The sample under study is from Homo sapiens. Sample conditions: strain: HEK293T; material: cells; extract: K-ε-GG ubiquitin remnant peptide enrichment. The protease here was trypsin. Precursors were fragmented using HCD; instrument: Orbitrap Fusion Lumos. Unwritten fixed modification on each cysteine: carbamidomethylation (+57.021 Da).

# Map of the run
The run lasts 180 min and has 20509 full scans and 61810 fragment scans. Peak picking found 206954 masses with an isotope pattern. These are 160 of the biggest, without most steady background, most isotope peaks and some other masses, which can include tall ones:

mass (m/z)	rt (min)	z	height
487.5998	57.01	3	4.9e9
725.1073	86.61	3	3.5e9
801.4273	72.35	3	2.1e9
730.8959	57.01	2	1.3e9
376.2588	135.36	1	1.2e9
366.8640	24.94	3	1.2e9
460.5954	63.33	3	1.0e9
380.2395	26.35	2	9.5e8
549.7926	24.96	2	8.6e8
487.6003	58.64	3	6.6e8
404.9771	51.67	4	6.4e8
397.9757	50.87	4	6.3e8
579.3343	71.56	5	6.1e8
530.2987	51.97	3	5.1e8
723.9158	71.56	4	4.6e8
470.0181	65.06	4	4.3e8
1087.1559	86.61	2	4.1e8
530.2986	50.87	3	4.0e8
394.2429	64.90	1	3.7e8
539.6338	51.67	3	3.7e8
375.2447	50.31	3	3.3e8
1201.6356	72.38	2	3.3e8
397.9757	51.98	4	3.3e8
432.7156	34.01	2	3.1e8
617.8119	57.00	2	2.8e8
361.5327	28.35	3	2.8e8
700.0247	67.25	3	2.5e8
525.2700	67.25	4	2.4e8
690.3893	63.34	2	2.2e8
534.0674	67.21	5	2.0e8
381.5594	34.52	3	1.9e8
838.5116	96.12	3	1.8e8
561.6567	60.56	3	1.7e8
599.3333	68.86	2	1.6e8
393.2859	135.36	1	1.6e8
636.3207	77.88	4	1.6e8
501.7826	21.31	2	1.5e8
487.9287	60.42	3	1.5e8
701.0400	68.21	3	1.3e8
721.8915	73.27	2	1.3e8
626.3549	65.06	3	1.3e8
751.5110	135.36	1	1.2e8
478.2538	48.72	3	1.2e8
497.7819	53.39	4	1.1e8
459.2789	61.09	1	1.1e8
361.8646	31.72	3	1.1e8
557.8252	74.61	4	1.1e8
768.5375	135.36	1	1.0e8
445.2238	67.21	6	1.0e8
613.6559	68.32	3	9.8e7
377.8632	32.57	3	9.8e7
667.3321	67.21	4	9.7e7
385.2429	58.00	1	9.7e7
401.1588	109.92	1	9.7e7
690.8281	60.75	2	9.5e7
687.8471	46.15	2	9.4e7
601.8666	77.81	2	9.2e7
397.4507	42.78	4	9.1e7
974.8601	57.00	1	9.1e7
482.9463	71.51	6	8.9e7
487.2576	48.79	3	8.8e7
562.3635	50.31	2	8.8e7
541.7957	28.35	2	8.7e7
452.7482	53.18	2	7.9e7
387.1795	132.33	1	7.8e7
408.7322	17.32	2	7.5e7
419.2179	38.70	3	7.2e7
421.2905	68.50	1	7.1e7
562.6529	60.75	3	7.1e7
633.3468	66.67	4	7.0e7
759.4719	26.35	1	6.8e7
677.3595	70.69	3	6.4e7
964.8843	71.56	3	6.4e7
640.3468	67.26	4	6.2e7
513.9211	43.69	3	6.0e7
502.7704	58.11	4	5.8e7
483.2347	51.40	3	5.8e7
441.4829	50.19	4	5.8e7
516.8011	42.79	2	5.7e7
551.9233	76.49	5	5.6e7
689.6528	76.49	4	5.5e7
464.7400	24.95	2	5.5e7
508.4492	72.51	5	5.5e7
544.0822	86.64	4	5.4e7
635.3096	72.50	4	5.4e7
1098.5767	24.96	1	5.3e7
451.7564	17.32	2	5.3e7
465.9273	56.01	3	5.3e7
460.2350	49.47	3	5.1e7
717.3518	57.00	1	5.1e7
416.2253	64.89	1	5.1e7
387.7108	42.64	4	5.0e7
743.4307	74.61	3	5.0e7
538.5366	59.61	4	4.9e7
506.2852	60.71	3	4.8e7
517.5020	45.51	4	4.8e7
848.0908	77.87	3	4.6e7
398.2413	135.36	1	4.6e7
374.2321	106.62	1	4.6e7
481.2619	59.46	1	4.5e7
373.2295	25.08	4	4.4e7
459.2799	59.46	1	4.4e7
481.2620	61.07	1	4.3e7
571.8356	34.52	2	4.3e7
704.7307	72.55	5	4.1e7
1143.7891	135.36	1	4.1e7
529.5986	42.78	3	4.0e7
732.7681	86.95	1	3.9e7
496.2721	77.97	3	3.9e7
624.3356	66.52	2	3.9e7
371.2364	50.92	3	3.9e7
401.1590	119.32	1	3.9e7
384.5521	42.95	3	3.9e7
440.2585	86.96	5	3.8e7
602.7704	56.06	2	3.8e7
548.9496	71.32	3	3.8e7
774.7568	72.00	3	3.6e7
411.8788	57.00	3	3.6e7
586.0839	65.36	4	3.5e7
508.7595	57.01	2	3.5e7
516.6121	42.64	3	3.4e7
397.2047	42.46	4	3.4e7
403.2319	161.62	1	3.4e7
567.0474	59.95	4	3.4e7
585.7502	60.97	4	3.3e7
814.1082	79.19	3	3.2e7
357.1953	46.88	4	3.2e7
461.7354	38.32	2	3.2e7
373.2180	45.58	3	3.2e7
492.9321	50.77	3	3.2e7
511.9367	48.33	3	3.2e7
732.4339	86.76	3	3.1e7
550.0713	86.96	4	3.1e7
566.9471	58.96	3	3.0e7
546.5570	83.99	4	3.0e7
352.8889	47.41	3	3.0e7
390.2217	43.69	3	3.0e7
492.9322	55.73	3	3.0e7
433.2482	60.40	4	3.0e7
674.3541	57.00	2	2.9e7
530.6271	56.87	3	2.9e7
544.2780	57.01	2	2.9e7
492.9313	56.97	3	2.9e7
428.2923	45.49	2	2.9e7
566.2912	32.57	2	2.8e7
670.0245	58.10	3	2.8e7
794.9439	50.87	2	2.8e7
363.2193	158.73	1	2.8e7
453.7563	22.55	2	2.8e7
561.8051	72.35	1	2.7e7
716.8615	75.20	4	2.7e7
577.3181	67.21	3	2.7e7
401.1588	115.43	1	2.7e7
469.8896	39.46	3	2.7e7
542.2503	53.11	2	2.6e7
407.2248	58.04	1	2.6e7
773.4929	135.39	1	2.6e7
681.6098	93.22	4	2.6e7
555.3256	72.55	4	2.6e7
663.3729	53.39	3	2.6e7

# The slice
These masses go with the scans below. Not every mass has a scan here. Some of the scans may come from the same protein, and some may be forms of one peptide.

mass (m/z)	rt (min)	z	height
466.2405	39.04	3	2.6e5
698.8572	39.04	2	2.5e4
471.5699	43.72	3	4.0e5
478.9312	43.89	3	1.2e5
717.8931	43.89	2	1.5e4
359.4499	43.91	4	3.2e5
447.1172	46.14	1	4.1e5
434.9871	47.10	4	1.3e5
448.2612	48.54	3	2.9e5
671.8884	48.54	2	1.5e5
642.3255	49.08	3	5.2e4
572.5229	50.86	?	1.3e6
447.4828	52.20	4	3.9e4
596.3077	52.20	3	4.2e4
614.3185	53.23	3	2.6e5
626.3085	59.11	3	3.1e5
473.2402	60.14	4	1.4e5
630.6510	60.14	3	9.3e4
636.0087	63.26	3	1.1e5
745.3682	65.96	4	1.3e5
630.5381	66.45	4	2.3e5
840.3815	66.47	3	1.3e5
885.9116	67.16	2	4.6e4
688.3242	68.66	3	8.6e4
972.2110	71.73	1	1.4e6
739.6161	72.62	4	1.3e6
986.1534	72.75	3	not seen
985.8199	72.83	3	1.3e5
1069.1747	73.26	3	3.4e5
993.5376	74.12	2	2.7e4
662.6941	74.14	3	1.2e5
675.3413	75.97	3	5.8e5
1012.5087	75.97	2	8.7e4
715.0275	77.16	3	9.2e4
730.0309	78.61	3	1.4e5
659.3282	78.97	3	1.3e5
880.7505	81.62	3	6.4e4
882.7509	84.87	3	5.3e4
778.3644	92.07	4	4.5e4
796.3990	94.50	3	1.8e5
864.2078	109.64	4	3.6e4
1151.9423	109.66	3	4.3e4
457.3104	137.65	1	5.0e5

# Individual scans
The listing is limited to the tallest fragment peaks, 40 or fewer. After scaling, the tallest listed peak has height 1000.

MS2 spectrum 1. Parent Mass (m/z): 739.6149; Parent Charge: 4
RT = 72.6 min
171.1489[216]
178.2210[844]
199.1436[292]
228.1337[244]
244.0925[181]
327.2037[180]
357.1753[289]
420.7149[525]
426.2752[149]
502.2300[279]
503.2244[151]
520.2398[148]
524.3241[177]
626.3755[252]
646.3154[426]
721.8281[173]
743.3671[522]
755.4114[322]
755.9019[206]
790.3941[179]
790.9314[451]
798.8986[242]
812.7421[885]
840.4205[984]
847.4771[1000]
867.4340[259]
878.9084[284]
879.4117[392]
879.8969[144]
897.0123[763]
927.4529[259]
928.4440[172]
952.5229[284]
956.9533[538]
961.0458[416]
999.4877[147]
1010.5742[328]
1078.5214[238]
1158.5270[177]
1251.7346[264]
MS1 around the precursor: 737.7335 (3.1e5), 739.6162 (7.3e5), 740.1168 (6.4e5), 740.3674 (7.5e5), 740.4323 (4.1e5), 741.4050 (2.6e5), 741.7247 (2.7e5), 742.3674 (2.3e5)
Fragment ions:
244.0925	b2
357.1753	b3
420.7149	y8++
502.2300	b4-H2O
520.2398	b4
646.3154	y6
721.8281	y13++
743.3671	y7
812.7421	y22+++
840.4205	y8
878.9084	y16++
879.4117	y16++ iso1
927.4529	y9
928.4440	y17++
956.9533	y18++
1158.5270	y11
Candidates, best first:
#1 QDLYPALK(gg)GVNTVFHCASPPPSSNNK (90%)

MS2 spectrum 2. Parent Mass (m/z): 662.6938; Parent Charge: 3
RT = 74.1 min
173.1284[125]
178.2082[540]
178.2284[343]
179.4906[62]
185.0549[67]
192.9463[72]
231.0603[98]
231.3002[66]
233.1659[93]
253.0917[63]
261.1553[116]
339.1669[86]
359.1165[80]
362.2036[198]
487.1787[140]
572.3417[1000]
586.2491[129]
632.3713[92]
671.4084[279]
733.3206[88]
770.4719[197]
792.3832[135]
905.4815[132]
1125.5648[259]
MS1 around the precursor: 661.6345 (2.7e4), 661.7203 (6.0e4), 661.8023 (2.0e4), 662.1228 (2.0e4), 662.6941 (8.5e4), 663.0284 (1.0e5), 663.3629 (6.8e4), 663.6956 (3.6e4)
Fragment ions:
231.0603	b2
261.1553	y2
359.1165	b3
362.2036	y3
487.1787	b4
572.3417	y5
586.2491	b5
671.4084	y6
733.3206	b6
770.4719	y7
Candidates, best first:
#1 DDQQVFIQK(gg)VVPITNK (99%)

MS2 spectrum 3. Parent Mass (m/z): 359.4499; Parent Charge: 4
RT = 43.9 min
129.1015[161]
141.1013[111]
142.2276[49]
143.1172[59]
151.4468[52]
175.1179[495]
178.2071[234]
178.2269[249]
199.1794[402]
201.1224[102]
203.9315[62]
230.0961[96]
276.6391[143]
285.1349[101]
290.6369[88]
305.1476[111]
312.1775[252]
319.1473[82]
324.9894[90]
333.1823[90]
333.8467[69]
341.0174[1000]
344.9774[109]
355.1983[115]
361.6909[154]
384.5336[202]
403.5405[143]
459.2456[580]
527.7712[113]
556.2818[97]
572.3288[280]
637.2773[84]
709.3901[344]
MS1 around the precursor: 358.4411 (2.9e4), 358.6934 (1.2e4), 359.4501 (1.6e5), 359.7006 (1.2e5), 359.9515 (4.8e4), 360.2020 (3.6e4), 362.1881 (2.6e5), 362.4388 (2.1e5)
Fragment ions:
175.1179	y1
199.1794	a2
285.1349	internal FH
312.1775	y2
355.1983	y5++
403.5405	y8+++
459.2456	y3
556.2818	y7++
572.3288	y4
709.3901	y5
Candidates, best first:
#1 ILPCK(gg)HIFHR (99%)

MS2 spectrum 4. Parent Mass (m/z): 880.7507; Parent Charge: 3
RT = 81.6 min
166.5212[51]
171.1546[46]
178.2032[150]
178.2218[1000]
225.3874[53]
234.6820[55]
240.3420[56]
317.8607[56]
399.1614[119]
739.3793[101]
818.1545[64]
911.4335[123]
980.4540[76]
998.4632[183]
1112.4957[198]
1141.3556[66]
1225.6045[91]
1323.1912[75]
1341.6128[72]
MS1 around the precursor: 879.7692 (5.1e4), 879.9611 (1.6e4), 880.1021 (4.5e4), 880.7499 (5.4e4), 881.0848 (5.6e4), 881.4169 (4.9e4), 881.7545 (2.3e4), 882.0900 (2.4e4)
Fragment ions:
739.3793	y7
911.4335	y9
980.4540	y10-H2O
998.4632	y10
1112.4957	y11
1225.6045	y12
Candidates, best first:
#1 QALK(gg)EFGEPWDLNSGDGAFYGPK (60%)

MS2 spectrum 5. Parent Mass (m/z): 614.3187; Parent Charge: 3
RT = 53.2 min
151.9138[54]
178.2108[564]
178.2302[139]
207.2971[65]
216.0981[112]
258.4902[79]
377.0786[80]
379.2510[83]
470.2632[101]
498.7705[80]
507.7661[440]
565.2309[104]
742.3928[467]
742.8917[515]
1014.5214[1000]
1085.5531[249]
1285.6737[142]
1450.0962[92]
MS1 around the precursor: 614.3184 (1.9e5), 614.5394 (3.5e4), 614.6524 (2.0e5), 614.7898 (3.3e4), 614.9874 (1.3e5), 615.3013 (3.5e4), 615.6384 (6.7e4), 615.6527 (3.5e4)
Fragment ions:
216.0981	internal SQ
470.2632	internal PTSLA
507.7661	y7++
742.3928	y12++
742.8917	y12++ iso1
1014.5214	y7
1085.5531	y8
1285.6737	y10
Candidates, best first:
#1 AASQPTSLAPEK(gg)LREE (90%)

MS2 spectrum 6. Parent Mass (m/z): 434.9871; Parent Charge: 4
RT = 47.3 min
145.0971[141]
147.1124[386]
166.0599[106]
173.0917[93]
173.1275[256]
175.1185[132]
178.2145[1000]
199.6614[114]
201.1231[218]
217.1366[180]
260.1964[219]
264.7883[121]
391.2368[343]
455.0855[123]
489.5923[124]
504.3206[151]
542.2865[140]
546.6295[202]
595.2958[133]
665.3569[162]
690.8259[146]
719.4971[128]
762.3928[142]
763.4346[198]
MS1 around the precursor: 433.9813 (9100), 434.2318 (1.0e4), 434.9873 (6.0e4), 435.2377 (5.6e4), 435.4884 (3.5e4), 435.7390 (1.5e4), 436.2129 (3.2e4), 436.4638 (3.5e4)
Fragment ions:
145.0971	internal TA-CO
147.1124	y1
173.0917	internal TA
173.1275	a2
201.1231	b2
260.1964	y2
391.2368	y3
504.3206	y4
595.2958	b5
763.4346	y7
Candidates, best first:
#1 VTAHWHK(gg)GTTLMIK (99%)

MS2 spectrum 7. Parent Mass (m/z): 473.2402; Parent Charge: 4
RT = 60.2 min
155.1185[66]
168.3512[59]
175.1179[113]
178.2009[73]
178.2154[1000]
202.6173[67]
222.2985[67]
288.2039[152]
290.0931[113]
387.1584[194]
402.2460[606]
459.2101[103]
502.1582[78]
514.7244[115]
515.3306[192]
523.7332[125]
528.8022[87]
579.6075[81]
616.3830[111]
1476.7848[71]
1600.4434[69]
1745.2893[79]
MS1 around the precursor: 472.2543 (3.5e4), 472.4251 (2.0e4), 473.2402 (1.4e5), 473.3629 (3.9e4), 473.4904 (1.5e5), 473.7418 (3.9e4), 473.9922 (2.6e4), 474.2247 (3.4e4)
Fragment ions:
175.1179	y1
288.2039	y2
402.2460	y3
459.2101	b6++
514.7244	b7-H2O++
515.3306	y4
523.7332	b7++
616.3830	y5
Candidates, best first:
#1 ERK(gg)EMEELDTLNIR (99%)

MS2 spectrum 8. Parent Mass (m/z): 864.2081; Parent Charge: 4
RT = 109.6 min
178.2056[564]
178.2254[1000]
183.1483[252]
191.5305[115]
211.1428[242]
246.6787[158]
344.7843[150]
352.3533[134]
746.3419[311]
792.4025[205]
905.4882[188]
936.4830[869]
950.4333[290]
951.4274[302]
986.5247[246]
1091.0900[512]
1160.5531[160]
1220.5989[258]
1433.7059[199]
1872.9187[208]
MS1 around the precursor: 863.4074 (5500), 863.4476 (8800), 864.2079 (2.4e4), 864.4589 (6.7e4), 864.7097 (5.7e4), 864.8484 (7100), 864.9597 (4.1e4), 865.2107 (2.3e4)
Fragment ions:
183.1483	internal PI-CO
211.1428	internal PI
746.3419	b6
792.4025	y6
905.4882	y7
936.4830	y15++
950.4333	b8
1091.0900	y18++
1220.5989	y10
1433.7059	y12
Candidates, best first:
#1 VM(ox)QEEIFGPILPIVPVK(gg)NVDEAINFINER (90%)

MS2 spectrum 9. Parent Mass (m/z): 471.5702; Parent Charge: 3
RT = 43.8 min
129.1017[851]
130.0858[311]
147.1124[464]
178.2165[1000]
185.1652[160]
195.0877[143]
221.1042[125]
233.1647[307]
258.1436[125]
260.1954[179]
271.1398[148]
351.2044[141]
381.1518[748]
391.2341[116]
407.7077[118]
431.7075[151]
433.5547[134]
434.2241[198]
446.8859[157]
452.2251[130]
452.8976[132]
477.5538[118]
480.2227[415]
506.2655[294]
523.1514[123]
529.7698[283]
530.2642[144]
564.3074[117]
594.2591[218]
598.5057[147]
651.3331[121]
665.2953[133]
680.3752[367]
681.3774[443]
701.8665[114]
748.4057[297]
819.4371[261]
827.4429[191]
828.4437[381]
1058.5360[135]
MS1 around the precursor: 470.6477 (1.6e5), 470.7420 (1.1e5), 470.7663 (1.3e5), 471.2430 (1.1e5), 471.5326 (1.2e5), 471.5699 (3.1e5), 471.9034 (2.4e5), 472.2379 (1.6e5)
Fragment ions:
129.1017	y1-H2O
130.0858	y1-NH3
147.1124	y1
195.0877	b2
260.1954	y2
381.1518	b4
391.2341	y3
452.2251	a5
480.2227	b5
506.2655	y4
594.2591	b6
665.2953	b7
748.4057	y5
819.4371	y6
Candidates, best first:
#1 HGADVNAK(gg)DMLK (99%)

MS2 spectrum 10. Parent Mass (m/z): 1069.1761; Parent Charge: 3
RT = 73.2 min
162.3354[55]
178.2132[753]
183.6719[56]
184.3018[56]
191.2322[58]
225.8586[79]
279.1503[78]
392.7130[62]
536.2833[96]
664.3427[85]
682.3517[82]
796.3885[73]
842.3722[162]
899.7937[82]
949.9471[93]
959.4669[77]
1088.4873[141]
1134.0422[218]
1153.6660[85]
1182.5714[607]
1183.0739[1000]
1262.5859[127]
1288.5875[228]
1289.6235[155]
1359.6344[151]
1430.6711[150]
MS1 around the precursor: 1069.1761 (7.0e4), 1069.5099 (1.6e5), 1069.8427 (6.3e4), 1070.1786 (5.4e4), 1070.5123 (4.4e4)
Fragment ions:
536.2833	b7-H2O
664.3427	b8-H2O
682.3517	b8
796.3885	y6
842.3722	b9
949.9471	y15++
959.4669	b19++
1088.4873	y8
1134.0422	y19++
1182.5714	y20++
1183.0739	y20++ iso1
1262.5859	y21++
1288.5875	y10
1359.6344	y11
1430.6711	y12
Candidates, best first:
#1 AGGGPTLQCPPPSSPEK(gg)AASLEYDYETIR (90%)

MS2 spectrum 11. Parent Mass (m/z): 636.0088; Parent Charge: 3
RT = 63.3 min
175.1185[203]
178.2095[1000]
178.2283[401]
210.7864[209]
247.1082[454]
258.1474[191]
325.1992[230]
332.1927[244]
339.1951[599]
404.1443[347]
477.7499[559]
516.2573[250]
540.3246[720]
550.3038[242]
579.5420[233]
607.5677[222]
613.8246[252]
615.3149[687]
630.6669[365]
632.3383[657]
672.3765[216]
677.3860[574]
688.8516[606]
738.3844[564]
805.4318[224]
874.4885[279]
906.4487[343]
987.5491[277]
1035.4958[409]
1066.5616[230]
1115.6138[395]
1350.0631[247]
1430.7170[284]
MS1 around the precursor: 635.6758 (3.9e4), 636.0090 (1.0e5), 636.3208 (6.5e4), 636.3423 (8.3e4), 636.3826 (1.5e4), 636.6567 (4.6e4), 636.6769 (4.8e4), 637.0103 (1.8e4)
Fragment ions:
258.1474	y2-NH3
332.1927	y3
339.1951	b6++
477.7499	b8++
540.3246	b5
615.3149	b10++
677.3860	b6
688.8516	b11++
738.3844	b12++
1066.5616	y9
Candidates, best first:
#1 RAQLAHYNFQFVVGQK (99%)

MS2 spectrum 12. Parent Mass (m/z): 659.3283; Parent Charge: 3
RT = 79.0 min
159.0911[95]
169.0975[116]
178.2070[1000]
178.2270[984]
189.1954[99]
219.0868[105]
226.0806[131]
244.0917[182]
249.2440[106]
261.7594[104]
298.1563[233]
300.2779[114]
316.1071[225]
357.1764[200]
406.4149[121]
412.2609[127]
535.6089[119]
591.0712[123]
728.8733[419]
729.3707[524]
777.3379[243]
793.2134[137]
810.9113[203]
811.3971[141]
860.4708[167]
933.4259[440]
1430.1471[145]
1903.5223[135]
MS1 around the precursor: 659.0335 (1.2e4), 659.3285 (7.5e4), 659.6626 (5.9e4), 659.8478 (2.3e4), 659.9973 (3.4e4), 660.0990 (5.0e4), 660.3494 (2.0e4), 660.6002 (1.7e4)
Fragment ions:
226.0806	b2-H2O
244.0917	b2
316.1071	y2
357.1764	b3
728.8733	y12++
729.3707	y12++ iso1
777.3379	y6
933.4259	y8
Candidates, best first:
#1 QDLYPALK(gg)GVNTVFHC (90%)

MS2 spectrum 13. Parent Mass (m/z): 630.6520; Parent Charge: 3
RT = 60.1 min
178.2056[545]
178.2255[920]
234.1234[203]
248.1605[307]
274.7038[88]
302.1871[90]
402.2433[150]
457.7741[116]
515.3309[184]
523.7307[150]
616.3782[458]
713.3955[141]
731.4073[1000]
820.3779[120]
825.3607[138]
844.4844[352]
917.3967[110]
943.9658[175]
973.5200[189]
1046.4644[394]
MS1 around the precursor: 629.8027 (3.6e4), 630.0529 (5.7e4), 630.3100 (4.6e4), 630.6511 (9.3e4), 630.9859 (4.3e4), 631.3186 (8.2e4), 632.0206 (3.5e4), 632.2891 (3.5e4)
Same neutral mass as scan 7, in a different charge state and at about the same time. Shared peaks include that scan's b7++, y3, y4 and y5.
Fragment ions:
402.2433	y3
515.3309	y4
523.7307	b7++
616.3782	y5
713.3955	y6-H2O
731.4073	y6
844.4844	y7
917.3967	b6
973.5200	y8
1046.4644	b7
Candidates, best first:
#1 ERK(gg)EMEELDTLNIR (90%)

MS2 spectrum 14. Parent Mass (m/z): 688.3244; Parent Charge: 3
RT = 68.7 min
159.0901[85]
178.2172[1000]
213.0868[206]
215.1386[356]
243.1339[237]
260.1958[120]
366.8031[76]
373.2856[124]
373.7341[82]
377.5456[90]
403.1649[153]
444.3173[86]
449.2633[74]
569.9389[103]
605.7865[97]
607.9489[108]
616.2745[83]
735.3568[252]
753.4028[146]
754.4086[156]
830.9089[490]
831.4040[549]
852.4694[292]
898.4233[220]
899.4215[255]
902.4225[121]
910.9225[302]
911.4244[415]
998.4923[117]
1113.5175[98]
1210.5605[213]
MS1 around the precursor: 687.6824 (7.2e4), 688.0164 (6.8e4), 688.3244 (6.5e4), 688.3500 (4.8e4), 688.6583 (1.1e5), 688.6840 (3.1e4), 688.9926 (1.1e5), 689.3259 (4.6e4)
Fragment ions:
159.0901	imm(W)
215.1386	a2
243.1339	b2
260.1958	y2
373.2856	y3
403.1649	b3
444.3173	y4
830.9089	y13++
831.4040	y13++ iso1
902.4225	y14-NH3++
910.9225	y14++
911.4244	y14++ iso1
Candidates, best first:
#1 LECPETDCEK(gg)GWALLK (90%)

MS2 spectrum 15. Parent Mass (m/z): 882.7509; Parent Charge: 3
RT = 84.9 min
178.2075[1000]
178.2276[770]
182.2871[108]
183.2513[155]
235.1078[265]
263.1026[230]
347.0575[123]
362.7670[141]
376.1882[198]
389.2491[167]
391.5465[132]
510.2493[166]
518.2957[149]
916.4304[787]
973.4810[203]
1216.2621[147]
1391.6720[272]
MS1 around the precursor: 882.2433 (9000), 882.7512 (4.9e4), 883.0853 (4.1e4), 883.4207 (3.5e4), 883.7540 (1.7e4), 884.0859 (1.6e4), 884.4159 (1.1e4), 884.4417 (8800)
Fragment ions:
235.1078	a2
263.1026	b2
376.1882	b3
389.2491	y2
518.2957	y3
916.4304	y15++
1391.6720	y11
Candidates, best first:
#1 DFIYYLPDNNPMTSSLEQEK(gg)K (85%)

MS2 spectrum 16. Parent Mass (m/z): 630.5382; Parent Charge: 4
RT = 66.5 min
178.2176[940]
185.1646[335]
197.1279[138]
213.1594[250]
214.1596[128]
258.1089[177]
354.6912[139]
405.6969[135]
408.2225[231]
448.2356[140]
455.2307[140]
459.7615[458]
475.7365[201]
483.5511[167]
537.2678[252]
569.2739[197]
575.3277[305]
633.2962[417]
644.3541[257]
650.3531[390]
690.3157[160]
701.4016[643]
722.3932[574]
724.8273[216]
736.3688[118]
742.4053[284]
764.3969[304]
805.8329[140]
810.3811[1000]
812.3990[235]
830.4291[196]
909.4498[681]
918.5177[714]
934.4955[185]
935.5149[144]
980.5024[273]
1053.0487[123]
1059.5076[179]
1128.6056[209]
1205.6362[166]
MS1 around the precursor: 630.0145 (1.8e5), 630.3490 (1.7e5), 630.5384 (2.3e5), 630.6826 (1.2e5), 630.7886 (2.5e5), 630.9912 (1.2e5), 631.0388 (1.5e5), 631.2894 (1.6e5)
Fragment ions:
405.6969	y6++
408.2225	y3
455.2307	y7++
475.7365	b8++
537.2678	y4
633.2962	b11++
650.3531	y5
690.3157	b12++
736.3688	b6
805.8329	b14++
810.3811	y6
909.4498	y7
980.5024	y8
Candidates, best first:
#1 HGEK(gg)GIDVDAENCAVCIENFK (99%)

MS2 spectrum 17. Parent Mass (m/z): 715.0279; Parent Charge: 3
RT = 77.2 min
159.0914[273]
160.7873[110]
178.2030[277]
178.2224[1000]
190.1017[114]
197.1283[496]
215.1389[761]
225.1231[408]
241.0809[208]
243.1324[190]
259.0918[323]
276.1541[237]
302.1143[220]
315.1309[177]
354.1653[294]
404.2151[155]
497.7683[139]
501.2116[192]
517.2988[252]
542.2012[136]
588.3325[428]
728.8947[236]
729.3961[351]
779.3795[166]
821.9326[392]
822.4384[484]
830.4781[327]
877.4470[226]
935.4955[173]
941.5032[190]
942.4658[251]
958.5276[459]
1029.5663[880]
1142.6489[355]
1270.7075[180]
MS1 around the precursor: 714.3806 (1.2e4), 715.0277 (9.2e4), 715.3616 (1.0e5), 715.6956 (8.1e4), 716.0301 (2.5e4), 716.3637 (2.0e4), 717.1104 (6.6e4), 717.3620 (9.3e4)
Fragment ions:
159.0914	imm(W)
215.1389	a2
225.1231	b2-H2O
241.0809	internal EE-H2O
243.1324	b2
259.0918	internal EE
276.1541	y2
302.1143	internal WD
315.1309	internal DAQ
354.1653	b3-H2O
404.2151	y3
501.2116	b4
517.2988	y4
588.3325	y5
728.8947	y12++
729.3961	y12++ iso1
821.9326	y13++
822.4384	y13++ iso1
830.4781	y6
877.4470	y14-H2O++
941.5032	y7-NH3
942.4658	y15-NH3++
958.5276	y7
1029.5663	y8
1142.6489	y9
1270.7075	y10
Candidates, best first:
#1 ELEEWDAQLAQK(gg)ALQEK (99%)

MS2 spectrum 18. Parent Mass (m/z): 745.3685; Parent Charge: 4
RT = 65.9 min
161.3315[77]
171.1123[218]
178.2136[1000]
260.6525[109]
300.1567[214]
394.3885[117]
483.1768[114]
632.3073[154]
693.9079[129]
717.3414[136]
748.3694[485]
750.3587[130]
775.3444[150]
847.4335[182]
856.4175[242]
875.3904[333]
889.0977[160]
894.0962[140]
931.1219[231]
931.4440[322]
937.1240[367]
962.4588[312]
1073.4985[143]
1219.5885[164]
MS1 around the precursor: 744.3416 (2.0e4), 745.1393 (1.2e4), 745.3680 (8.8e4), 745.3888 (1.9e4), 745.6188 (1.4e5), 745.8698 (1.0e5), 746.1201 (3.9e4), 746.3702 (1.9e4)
Fragment ions:
171.1123	b2
300.1567	b3
717.3414	y12++
748.3694	y6
847.4335	y7
875.3904	y15++
962.4588	y8
1073.4985	y9-NH3
Candidates, best first:
#1 AVEILK(gg)DAFKSNDSQQQDVSEFTHK (50%)
#2 AVEILKDAFK(gg)SNDSQQQDVSEFTHK (40%)

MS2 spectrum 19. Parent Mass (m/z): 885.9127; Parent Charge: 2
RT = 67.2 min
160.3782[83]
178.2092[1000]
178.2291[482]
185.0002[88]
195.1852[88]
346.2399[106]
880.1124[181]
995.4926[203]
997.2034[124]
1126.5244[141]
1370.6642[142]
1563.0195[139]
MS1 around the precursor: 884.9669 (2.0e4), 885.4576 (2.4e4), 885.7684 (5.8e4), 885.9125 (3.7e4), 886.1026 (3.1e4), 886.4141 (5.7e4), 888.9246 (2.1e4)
Fragment ions:
995.4926	y7
1126.5244	y8
1370.6642	y10
Candidates, best first:
#1 VDDAMLMFDK(gg)TTNR (60%)

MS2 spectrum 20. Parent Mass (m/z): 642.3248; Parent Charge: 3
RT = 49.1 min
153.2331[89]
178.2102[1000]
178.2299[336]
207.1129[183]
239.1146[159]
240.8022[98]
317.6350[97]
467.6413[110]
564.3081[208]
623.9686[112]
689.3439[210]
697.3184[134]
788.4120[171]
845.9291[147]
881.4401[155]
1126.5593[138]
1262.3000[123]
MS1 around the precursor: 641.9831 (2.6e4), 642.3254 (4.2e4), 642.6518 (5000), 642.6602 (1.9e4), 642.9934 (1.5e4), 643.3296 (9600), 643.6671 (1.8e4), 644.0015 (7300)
Fragment ions:
239.1146	b2
564.3081	y9++
689.3439	y6
697.3184	b6
788.4120	y7
Candidates, best first:
#1 THLTEDTPK(gg)VNADIEK (90%)

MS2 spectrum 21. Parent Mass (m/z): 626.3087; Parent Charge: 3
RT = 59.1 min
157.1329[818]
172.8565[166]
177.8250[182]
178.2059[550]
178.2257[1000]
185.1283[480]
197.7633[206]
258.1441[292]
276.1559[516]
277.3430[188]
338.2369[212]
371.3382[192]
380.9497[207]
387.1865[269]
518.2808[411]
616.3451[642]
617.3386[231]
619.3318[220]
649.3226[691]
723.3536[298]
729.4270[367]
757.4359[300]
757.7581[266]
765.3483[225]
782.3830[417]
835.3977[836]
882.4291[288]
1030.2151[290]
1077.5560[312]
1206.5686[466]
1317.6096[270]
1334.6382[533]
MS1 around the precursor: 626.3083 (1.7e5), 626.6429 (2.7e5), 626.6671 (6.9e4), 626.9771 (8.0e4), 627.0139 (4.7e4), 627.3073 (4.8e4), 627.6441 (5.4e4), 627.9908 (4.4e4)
Fragment ions:
157.1329	a2
185.1283	b2
258.1441	y2-H2O
276.1559	y2
387.1865	y3-H2O
518.2808	y4
649.3226	y5
723.3536	y10-NH3++
782.3830	y11++
835.3977	y6
882.4291	y13++
1077.5560	y7
1206.5686	y8
1317.6096	y9-NH3
1334.6382	y9
Candidates, best first:
#1 LAETQQEK(gg)WMLEEK (99%)

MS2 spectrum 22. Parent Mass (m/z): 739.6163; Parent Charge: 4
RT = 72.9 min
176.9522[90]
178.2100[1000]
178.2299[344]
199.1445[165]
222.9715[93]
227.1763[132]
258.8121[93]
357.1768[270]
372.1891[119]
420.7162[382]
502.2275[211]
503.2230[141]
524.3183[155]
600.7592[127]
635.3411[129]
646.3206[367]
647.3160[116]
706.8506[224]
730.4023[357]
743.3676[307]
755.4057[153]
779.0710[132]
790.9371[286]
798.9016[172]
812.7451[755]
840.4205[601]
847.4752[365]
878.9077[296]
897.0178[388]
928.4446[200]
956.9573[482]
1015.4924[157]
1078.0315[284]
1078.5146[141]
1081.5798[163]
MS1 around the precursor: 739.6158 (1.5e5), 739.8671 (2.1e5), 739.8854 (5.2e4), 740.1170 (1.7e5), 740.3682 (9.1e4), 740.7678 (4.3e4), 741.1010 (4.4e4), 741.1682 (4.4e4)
The same precursor as scan 1 and at about the same time. Recurring here: that scan's y6, y7, y8, y8++, y16++, y17++, y18++ and y22+++.
Fragment ions:
357.1768	b3
372.1891	y7++
420.7162	y8++
502.2275	b4-H2O
503.2230	b4-NH3
524.3183	internal PALK(gg)
646.3206	y6
743.3676	y7
812.7451	y22+++
840.4205	y8
878.9077	y16++
928.4446	y17++
956.9573	y18++
1078.0315	y19++
Candidates, best first:
#1 QDLYPALK(gg)GVNTVFHCASPPPSSNNK (90%)

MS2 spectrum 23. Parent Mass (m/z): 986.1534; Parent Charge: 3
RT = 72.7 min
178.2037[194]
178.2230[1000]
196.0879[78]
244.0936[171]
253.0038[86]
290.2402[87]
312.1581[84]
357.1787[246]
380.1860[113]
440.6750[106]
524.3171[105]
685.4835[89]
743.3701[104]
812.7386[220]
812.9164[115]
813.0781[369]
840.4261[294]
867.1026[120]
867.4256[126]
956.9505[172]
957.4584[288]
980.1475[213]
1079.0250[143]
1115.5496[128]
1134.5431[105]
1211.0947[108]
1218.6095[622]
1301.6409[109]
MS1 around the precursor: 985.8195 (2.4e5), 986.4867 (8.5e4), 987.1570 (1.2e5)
Fragment ions:
244.0936	b2
357.1787	b3
524.3171	internal PALK(gg)
743.3701	y7
840.4261	y8
867.1026	y23+++
956.9505	y18++
957.4584	y18++ iso1
980.1475	prec-NH3+++
1218.6095	y22++
Candidates, best first:
#1 QDLYPALK(gg)GVNTVFHCASPPPSSNNK at M+1 (90%)

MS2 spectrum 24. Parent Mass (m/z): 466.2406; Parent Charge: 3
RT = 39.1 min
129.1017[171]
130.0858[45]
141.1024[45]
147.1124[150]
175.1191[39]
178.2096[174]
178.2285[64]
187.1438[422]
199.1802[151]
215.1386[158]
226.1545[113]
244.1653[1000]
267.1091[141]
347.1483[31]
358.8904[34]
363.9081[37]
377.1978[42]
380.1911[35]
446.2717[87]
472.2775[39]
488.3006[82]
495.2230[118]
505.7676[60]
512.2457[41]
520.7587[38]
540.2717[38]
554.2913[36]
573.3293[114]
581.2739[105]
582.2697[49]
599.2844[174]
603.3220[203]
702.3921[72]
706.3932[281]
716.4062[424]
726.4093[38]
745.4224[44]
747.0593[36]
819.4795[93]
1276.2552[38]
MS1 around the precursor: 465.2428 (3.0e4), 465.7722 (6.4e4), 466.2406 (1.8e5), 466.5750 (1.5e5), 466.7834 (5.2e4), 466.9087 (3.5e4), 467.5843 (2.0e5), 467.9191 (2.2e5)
Fragment ions:
129.1017	y1-H2O
130.0858	y1-NH3
147.1124	y1
226.1545	y2-H2O
244.1653	y2
267.1091	b2
380.1911	b3
472.2775	y4
495.2230	b4
573.3293	y5
Candidates, best first:
#1 HELDSK(gg)TIDPK (99%)

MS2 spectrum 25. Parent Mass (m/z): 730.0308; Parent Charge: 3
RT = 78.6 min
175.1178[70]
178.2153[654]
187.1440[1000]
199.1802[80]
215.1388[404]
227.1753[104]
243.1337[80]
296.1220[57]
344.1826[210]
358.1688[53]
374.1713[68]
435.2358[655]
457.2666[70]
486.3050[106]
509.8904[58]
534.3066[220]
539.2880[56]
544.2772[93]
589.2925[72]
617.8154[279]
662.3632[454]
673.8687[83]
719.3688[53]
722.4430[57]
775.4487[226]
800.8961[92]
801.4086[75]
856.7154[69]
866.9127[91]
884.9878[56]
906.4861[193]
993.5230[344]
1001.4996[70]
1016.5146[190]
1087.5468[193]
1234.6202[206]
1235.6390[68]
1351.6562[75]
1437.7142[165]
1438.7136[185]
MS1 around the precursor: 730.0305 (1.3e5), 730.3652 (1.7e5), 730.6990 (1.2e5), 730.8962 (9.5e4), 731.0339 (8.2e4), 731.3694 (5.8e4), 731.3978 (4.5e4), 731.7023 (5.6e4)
Fragment ions:
175.1178	y1
187.1440	a2
215.1388	b2
243.1337	internal IE
344.1826	b3
435.2358	y3
457.2666	b4
534.3066	y4
589.2925	b9-H2O++
662.3632	y5
719.3688	y11++
775.4487	y6
800.8961	y12++
906.4861	y7
993.5230	y8
1437.7142	y11
1438.7136	y11 iso1
Candidates, best first:
#1 TIELMYSDK(gg)SMIQVPYR (99%)

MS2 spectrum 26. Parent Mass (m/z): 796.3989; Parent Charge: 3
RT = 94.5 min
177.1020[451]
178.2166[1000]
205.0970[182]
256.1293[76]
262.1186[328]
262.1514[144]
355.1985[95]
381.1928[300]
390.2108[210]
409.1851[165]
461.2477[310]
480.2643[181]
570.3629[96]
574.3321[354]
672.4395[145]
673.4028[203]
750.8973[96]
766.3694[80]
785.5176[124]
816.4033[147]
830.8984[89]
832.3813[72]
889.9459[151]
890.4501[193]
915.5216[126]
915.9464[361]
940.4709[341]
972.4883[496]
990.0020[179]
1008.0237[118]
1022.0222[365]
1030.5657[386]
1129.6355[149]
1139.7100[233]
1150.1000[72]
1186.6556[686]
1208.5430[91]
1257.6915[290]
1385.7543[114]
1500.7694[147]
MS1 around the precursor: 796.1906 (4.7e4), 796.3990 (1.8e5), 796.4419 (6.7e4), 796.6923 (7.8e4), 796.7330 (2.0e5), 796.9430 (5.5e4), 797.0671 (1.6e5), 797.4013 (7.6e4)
Fragment ions:
177.1020	a2
205.0970	b2
262.1186	b3
262.1514	y2
381.1928	a4
390.2108	y3
409.1851	b4
461.2477	y4
574.3321	y5
673.4028	y6
750.8973	y13++
816.4033	y14++
889.9459	y15++
890.4501	y15++ iso1
940.4709	y16++
990.0020	y17++
1030.5657	y8
1129.6355	y9
1186.6556	y10
1257.6915	y11
1385.7543	y12
1500.7694	y13
Candidates, best first:
#1 GFGFVTFMDQAGVDK(gg)VLAQSR (99%)

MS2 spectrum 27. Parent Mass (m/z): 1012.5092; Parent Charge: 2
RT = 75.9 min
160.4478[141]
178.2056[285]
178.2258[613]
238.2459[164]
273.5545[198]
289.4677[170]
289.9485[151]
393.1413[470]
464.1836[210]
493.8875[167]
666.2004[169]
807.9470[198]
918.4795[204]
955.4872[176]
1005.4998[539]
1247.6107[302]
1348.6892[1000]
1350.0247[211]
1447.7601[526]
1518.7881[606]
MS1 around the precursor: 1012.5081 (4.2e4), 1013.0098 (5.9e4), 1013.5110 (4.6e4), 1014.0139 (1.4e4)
Fragment ions:
393.1413	b3
918.4795	y7
1005.4998	y8
1348.6892	y10
1447.7601	y11
1518.7881	y12
Candidates, best first:
#1 YNDIAVTK(gg)SSWEELVR (90%)

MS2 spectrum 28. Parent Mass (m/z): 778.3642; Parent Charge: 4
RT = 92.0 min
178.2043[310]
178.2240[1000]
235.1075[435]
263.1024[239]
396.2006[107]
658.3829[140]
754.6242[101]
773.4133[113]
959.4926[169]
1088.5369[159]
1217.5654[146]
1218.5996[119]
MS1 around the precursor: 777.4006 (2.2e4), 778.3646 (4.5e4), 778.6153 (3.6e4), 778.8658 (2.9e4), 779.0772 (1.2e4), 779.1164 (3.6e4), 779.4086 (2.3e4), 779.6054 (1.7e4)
Fragment ions:
235.1075	a2
263.1024	b2
658.3829	y6
773.4133	y7
959.4926	y8
1088.5369	y9
1217.5654	y10
Candidates, best first:
#1 DFVEEDNQRFEK(gg)ELEEWDAQLAQK (90%)

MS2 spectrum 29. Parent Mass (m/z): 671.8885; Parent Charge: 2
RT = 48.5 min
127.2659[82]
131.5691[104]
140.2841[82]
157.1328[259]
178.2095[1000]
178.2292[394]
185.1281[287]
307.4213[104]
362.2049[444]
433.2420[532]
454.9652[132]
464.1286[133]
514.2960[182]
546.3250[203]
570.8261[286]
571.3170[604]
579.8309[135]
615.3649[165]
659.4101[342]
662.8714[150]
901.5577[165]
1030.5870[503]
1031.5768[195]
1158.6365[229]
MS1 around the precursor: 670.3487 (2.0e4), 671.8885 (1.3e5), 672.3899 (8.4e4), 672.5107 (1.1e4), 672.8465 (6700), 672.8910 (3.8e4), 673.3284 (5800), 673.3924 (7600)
Fragment ions:
157.1328	a2
185.1281	b2
362.2049	y3
433.2420	y4
546.3250	y5
570.8261	y9-H2O++
571.3170	y9-NH3++
579.8309	y9++
659.4101	y6
662.8714	prec-H2O++
901.5577	y7
1030.5870	y8
1158.6365	y9
Candidates, best first:
#1 ALQEK(gg)LLASQK (99%)

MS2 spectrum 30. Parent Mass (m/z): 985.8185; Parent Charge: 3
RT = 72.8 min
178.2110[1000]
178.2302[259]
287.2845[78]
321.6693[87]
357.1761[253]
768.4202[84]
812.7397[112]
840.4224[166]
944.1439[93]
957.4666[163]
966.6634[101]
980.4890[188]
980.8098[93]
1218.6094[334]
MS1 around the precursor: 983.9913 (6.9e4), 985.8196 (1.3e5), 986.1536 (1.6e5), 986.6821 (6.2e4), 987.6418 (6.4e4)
Fragment ions:
357.1761	b3
840.4224	y8
980.4890	y10-H2O
1218.6094	y22++
Candidates, best first:
#1 QDLYPALK(gg)GVNTVFHCASPPPSSNNK (60%)

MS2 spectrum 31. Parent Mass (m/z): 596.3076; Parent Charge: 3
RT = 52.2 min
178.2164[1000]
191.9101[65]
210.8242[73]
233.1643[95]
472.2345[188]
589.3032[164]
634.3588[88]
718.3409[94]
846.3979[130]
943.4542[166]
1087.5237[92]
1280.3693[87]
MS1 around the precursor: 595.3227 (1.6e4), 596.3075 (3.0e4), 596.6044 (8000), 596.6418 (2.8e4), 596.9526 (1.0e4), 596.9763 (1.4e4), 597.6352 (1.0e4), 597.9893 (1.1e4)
Fragment ions:
472.2345	y8++
589.3032	y4
718.3409	y5
846.3979	y7
943.4542	y8
1087.5237	y10
Candidates, best first:
#1 KVPDFLGSPGAEGK(gg)DR (90%)

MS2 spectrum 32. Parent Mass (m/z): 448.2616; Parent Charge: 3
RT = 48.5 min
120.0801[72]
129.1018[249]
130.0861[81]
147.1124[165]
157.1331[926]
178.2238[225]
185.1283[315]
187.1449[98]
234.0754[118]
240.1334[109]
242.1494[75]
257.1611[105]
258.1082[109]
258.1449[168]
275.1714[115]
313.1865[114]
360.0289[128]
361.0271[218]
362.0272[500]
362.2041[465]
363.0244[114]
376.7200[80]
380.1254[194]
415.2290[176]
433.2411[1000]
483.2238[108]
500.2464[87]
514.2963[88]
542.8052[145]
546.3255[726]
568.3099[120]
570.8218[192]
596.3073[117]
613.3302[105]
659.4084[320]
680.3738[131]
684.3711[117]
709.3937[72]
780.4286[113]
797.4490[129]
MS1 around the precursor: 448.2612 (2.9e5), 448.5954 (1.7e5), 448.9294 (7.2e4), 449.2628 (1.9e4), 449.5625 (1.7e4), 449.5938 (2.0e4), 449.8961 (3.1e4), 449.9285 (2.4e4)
The same neutral mass as scan 29, at another charge and at about the same time. Recurring here: that scan's b2, y3, y4, y5 and y6.
Fragment ions:
129.1018	y1-H2O
130.0861	y1-NH3
147.1124	y1
157.1331	a2
185.1283	b2
242.1494	internal LQ
257.1611	y2-H2O
258.1082	internal QE
258.1449	y2-NH3
275.1714	y2
313.1865	b3
362.2041	y3
415.2290	y4-H2O
433.2411	y4
500.2464	internal QEK(gg)
546.3255	y5
570.8218	y9-H2O++
613.3302	internal LQEK(gg)
659.4084	y6
684.3711	b5
780.4286	b6-NH3
797.4490	b6
Candidates, best first:
#1 ALQEK(gg)LLASQK (99%)

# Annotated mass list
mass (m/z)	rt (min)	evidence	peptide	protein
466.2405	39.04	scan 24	HELDSK(gg)TIDPK	MSI1 (or a close relative)
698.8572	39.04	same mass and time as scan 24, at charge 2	HELDSK(gg)TIDPK	MSI1 (or a close relative)
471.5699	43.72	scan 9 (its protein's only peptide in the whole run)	HGADVNAK(gg)DMLK	GABPB1 (rests on one peptide)
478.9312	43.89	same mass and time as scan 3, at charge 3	ILPCK(gg)HIFHR	RNF149
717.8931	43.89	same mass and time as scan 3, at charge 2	ILPCK(gg)HIFHR	RNF149
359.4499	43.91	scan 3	ILPCK(gg)HIFHR	RNF149
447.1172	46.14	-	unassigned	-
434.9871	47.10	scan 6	VTAHWHK(gg)GTTLMIK	TRAPPC5
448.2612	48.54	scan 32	ALQEK(gg)LLASQK	USP25
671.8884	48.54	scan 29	ALQEK(gg)LLASQK	USP25
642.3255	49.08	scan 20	THLTEDTPK(gg)VNADIEK	NSDHL
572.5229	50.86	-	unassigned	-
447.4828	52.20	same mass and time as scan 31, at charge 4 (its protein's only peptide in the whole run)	KVPDFLGSPGAEGK(gg)DR	IFT140 (rests on one peptide)
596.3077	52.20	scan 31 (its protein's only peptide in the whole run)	KVPDFLGSPGAEGK(gg)DR	IFT140 (rests on one peptide)
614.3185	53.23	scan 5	AASQPTSLAPEK(gg)LREE	MBOAT7
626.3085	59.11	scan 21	LAETQQEK(gg)WMLEEK	GRIPAP1
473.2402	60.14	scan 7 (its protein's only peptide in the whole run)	ERK(gg)EMEELDTLNIR	DCAF6 (rests on one peptide)
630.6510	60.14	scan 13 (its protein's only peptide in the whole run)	ERK(gg)EMEELDTLNIR	DCAF6 (rests on one peptide)
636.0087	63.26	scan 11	RAQLAHYNFQFVVGQK	TARS2
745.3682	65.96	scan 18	AVEILK(gg)DAFKSNDSQQQDVSEFTHK (site uncertain)	USP25
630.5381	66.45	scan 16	HGEK(gg)GIDVDAENCAVCIENFK	RNF149
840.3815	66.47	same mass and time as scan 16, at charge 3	HGEK(gg)GIDVDAENCAVCIENFK	RNF149
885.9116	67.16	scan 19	VDDAMLMFDK(gg)TTNR (uncertain)	MSI1, if the peptide is right
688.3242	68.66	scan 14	LECPETDCEK(gg)GWALLK	IFIT5
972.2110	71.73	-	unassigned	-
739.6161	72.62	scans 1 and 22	QDLYPALK(gg)GVNTVFHCASPPPSSNNK	NSDHL
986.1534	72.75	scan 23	QDLYPALK(gg)GVNTVFHCASPPPSSNNK at M+1	NSDHL
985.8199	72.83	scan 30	QDLYPALK(gg)GVNTVFHCASPPPSSNNK (uncertain)	NSDHL, if the peptide is right
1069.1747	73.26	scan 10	AGGGPTLQCPPPSSPEK(gg)AASLEYDYETIR	MBOAT7
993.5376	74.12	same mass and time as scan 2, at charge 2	DDQQVFIQK(gg)VVPITNK	KCTD3
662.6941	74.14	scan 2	DDQQVFIQK(gg)VVPITNK	KCTD3
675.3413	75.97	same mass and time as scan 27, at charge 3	YNDIAVTK(gg)SSWEELVR	USP25
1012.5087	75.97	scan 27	YNDIAVTK(gg)SSWEELVR	USP25
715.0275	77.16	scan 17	ELEEWDAQLAQK(gg)ALQEK	USP25
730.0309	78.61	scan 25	TIELMYSDK(gg)SMIQVPYR	USP25
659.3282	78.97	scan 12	QDLYPALK(gg)GVNTVFHC	NSDHL
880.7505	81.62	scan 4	QALK(gg)EFGEPWDLNSGDGAFYGPK (uncertain)	TARS2, if the peptide is right
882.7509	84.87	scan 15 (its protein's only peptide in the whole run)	DFIYYLPDNNPMTSSLEQEK(gg)K	BDP1 (rests on one peptide)
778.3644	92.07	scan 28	DFVEEDNQRFEK(gg)ELEEWDAQLAQK	USP25
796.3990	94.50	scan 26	GFGFVTFMDQAGVDK(gg)VLAQSR	MSI1
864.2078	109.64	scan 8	VM(ox)QEEIFGPILPIVPVK(gg)NVDEAINFINER	ALDH3A2
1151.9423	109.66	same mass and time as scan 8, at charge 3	VM(ox)QEEIFGPILPIVPVK(gg)NVDEAINFINER	ALDH3A2
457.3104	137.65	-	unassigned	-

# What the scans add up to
- Scans 1, 12, 20, 22 and 23: 3 peptides of Sterol-4-alpha-carboxylate 3-dehydrogenase, decarboxylating (NSDHL, Q15738). These scans cover residues 16-31 and 89-114 of its 373 residues. Scan 30 may belong here too.
- Scans 3 and 16: 2 peptides of E3 ubiquitin-protein ligase RNF149 (RNF149, Q8NC42). These scans cover residues 257-277 and 284-293 of its 400 residues.
- Scans 5 and 10: 2 peptides of Membrane-bound acylglycerophosphatidylinositol O-acyltransferase MBOAT7 (MBOAT7, Q96N66). These scans cover residues 272-300 and 457-472 of its 472 residues.
- Scans 17, 18, 25, 27, 28, 29 and 32: 6 peptides of Ubiquitin carboxyl-terminal hydrolase 25 (USP25, Q9UHP3). These scans cover residues 245-269, 576-592, 623-638 and 687-721 of its 1055 residues.
- Scans 24 and 26: 2 peptides of RNA-binding protein Musashi homolog 1 (MSI1, O43347). These scans cover residues 62-93 of its 362 residues. 1 of the peptides could also come from a close relative. Scan 19 may belong here too.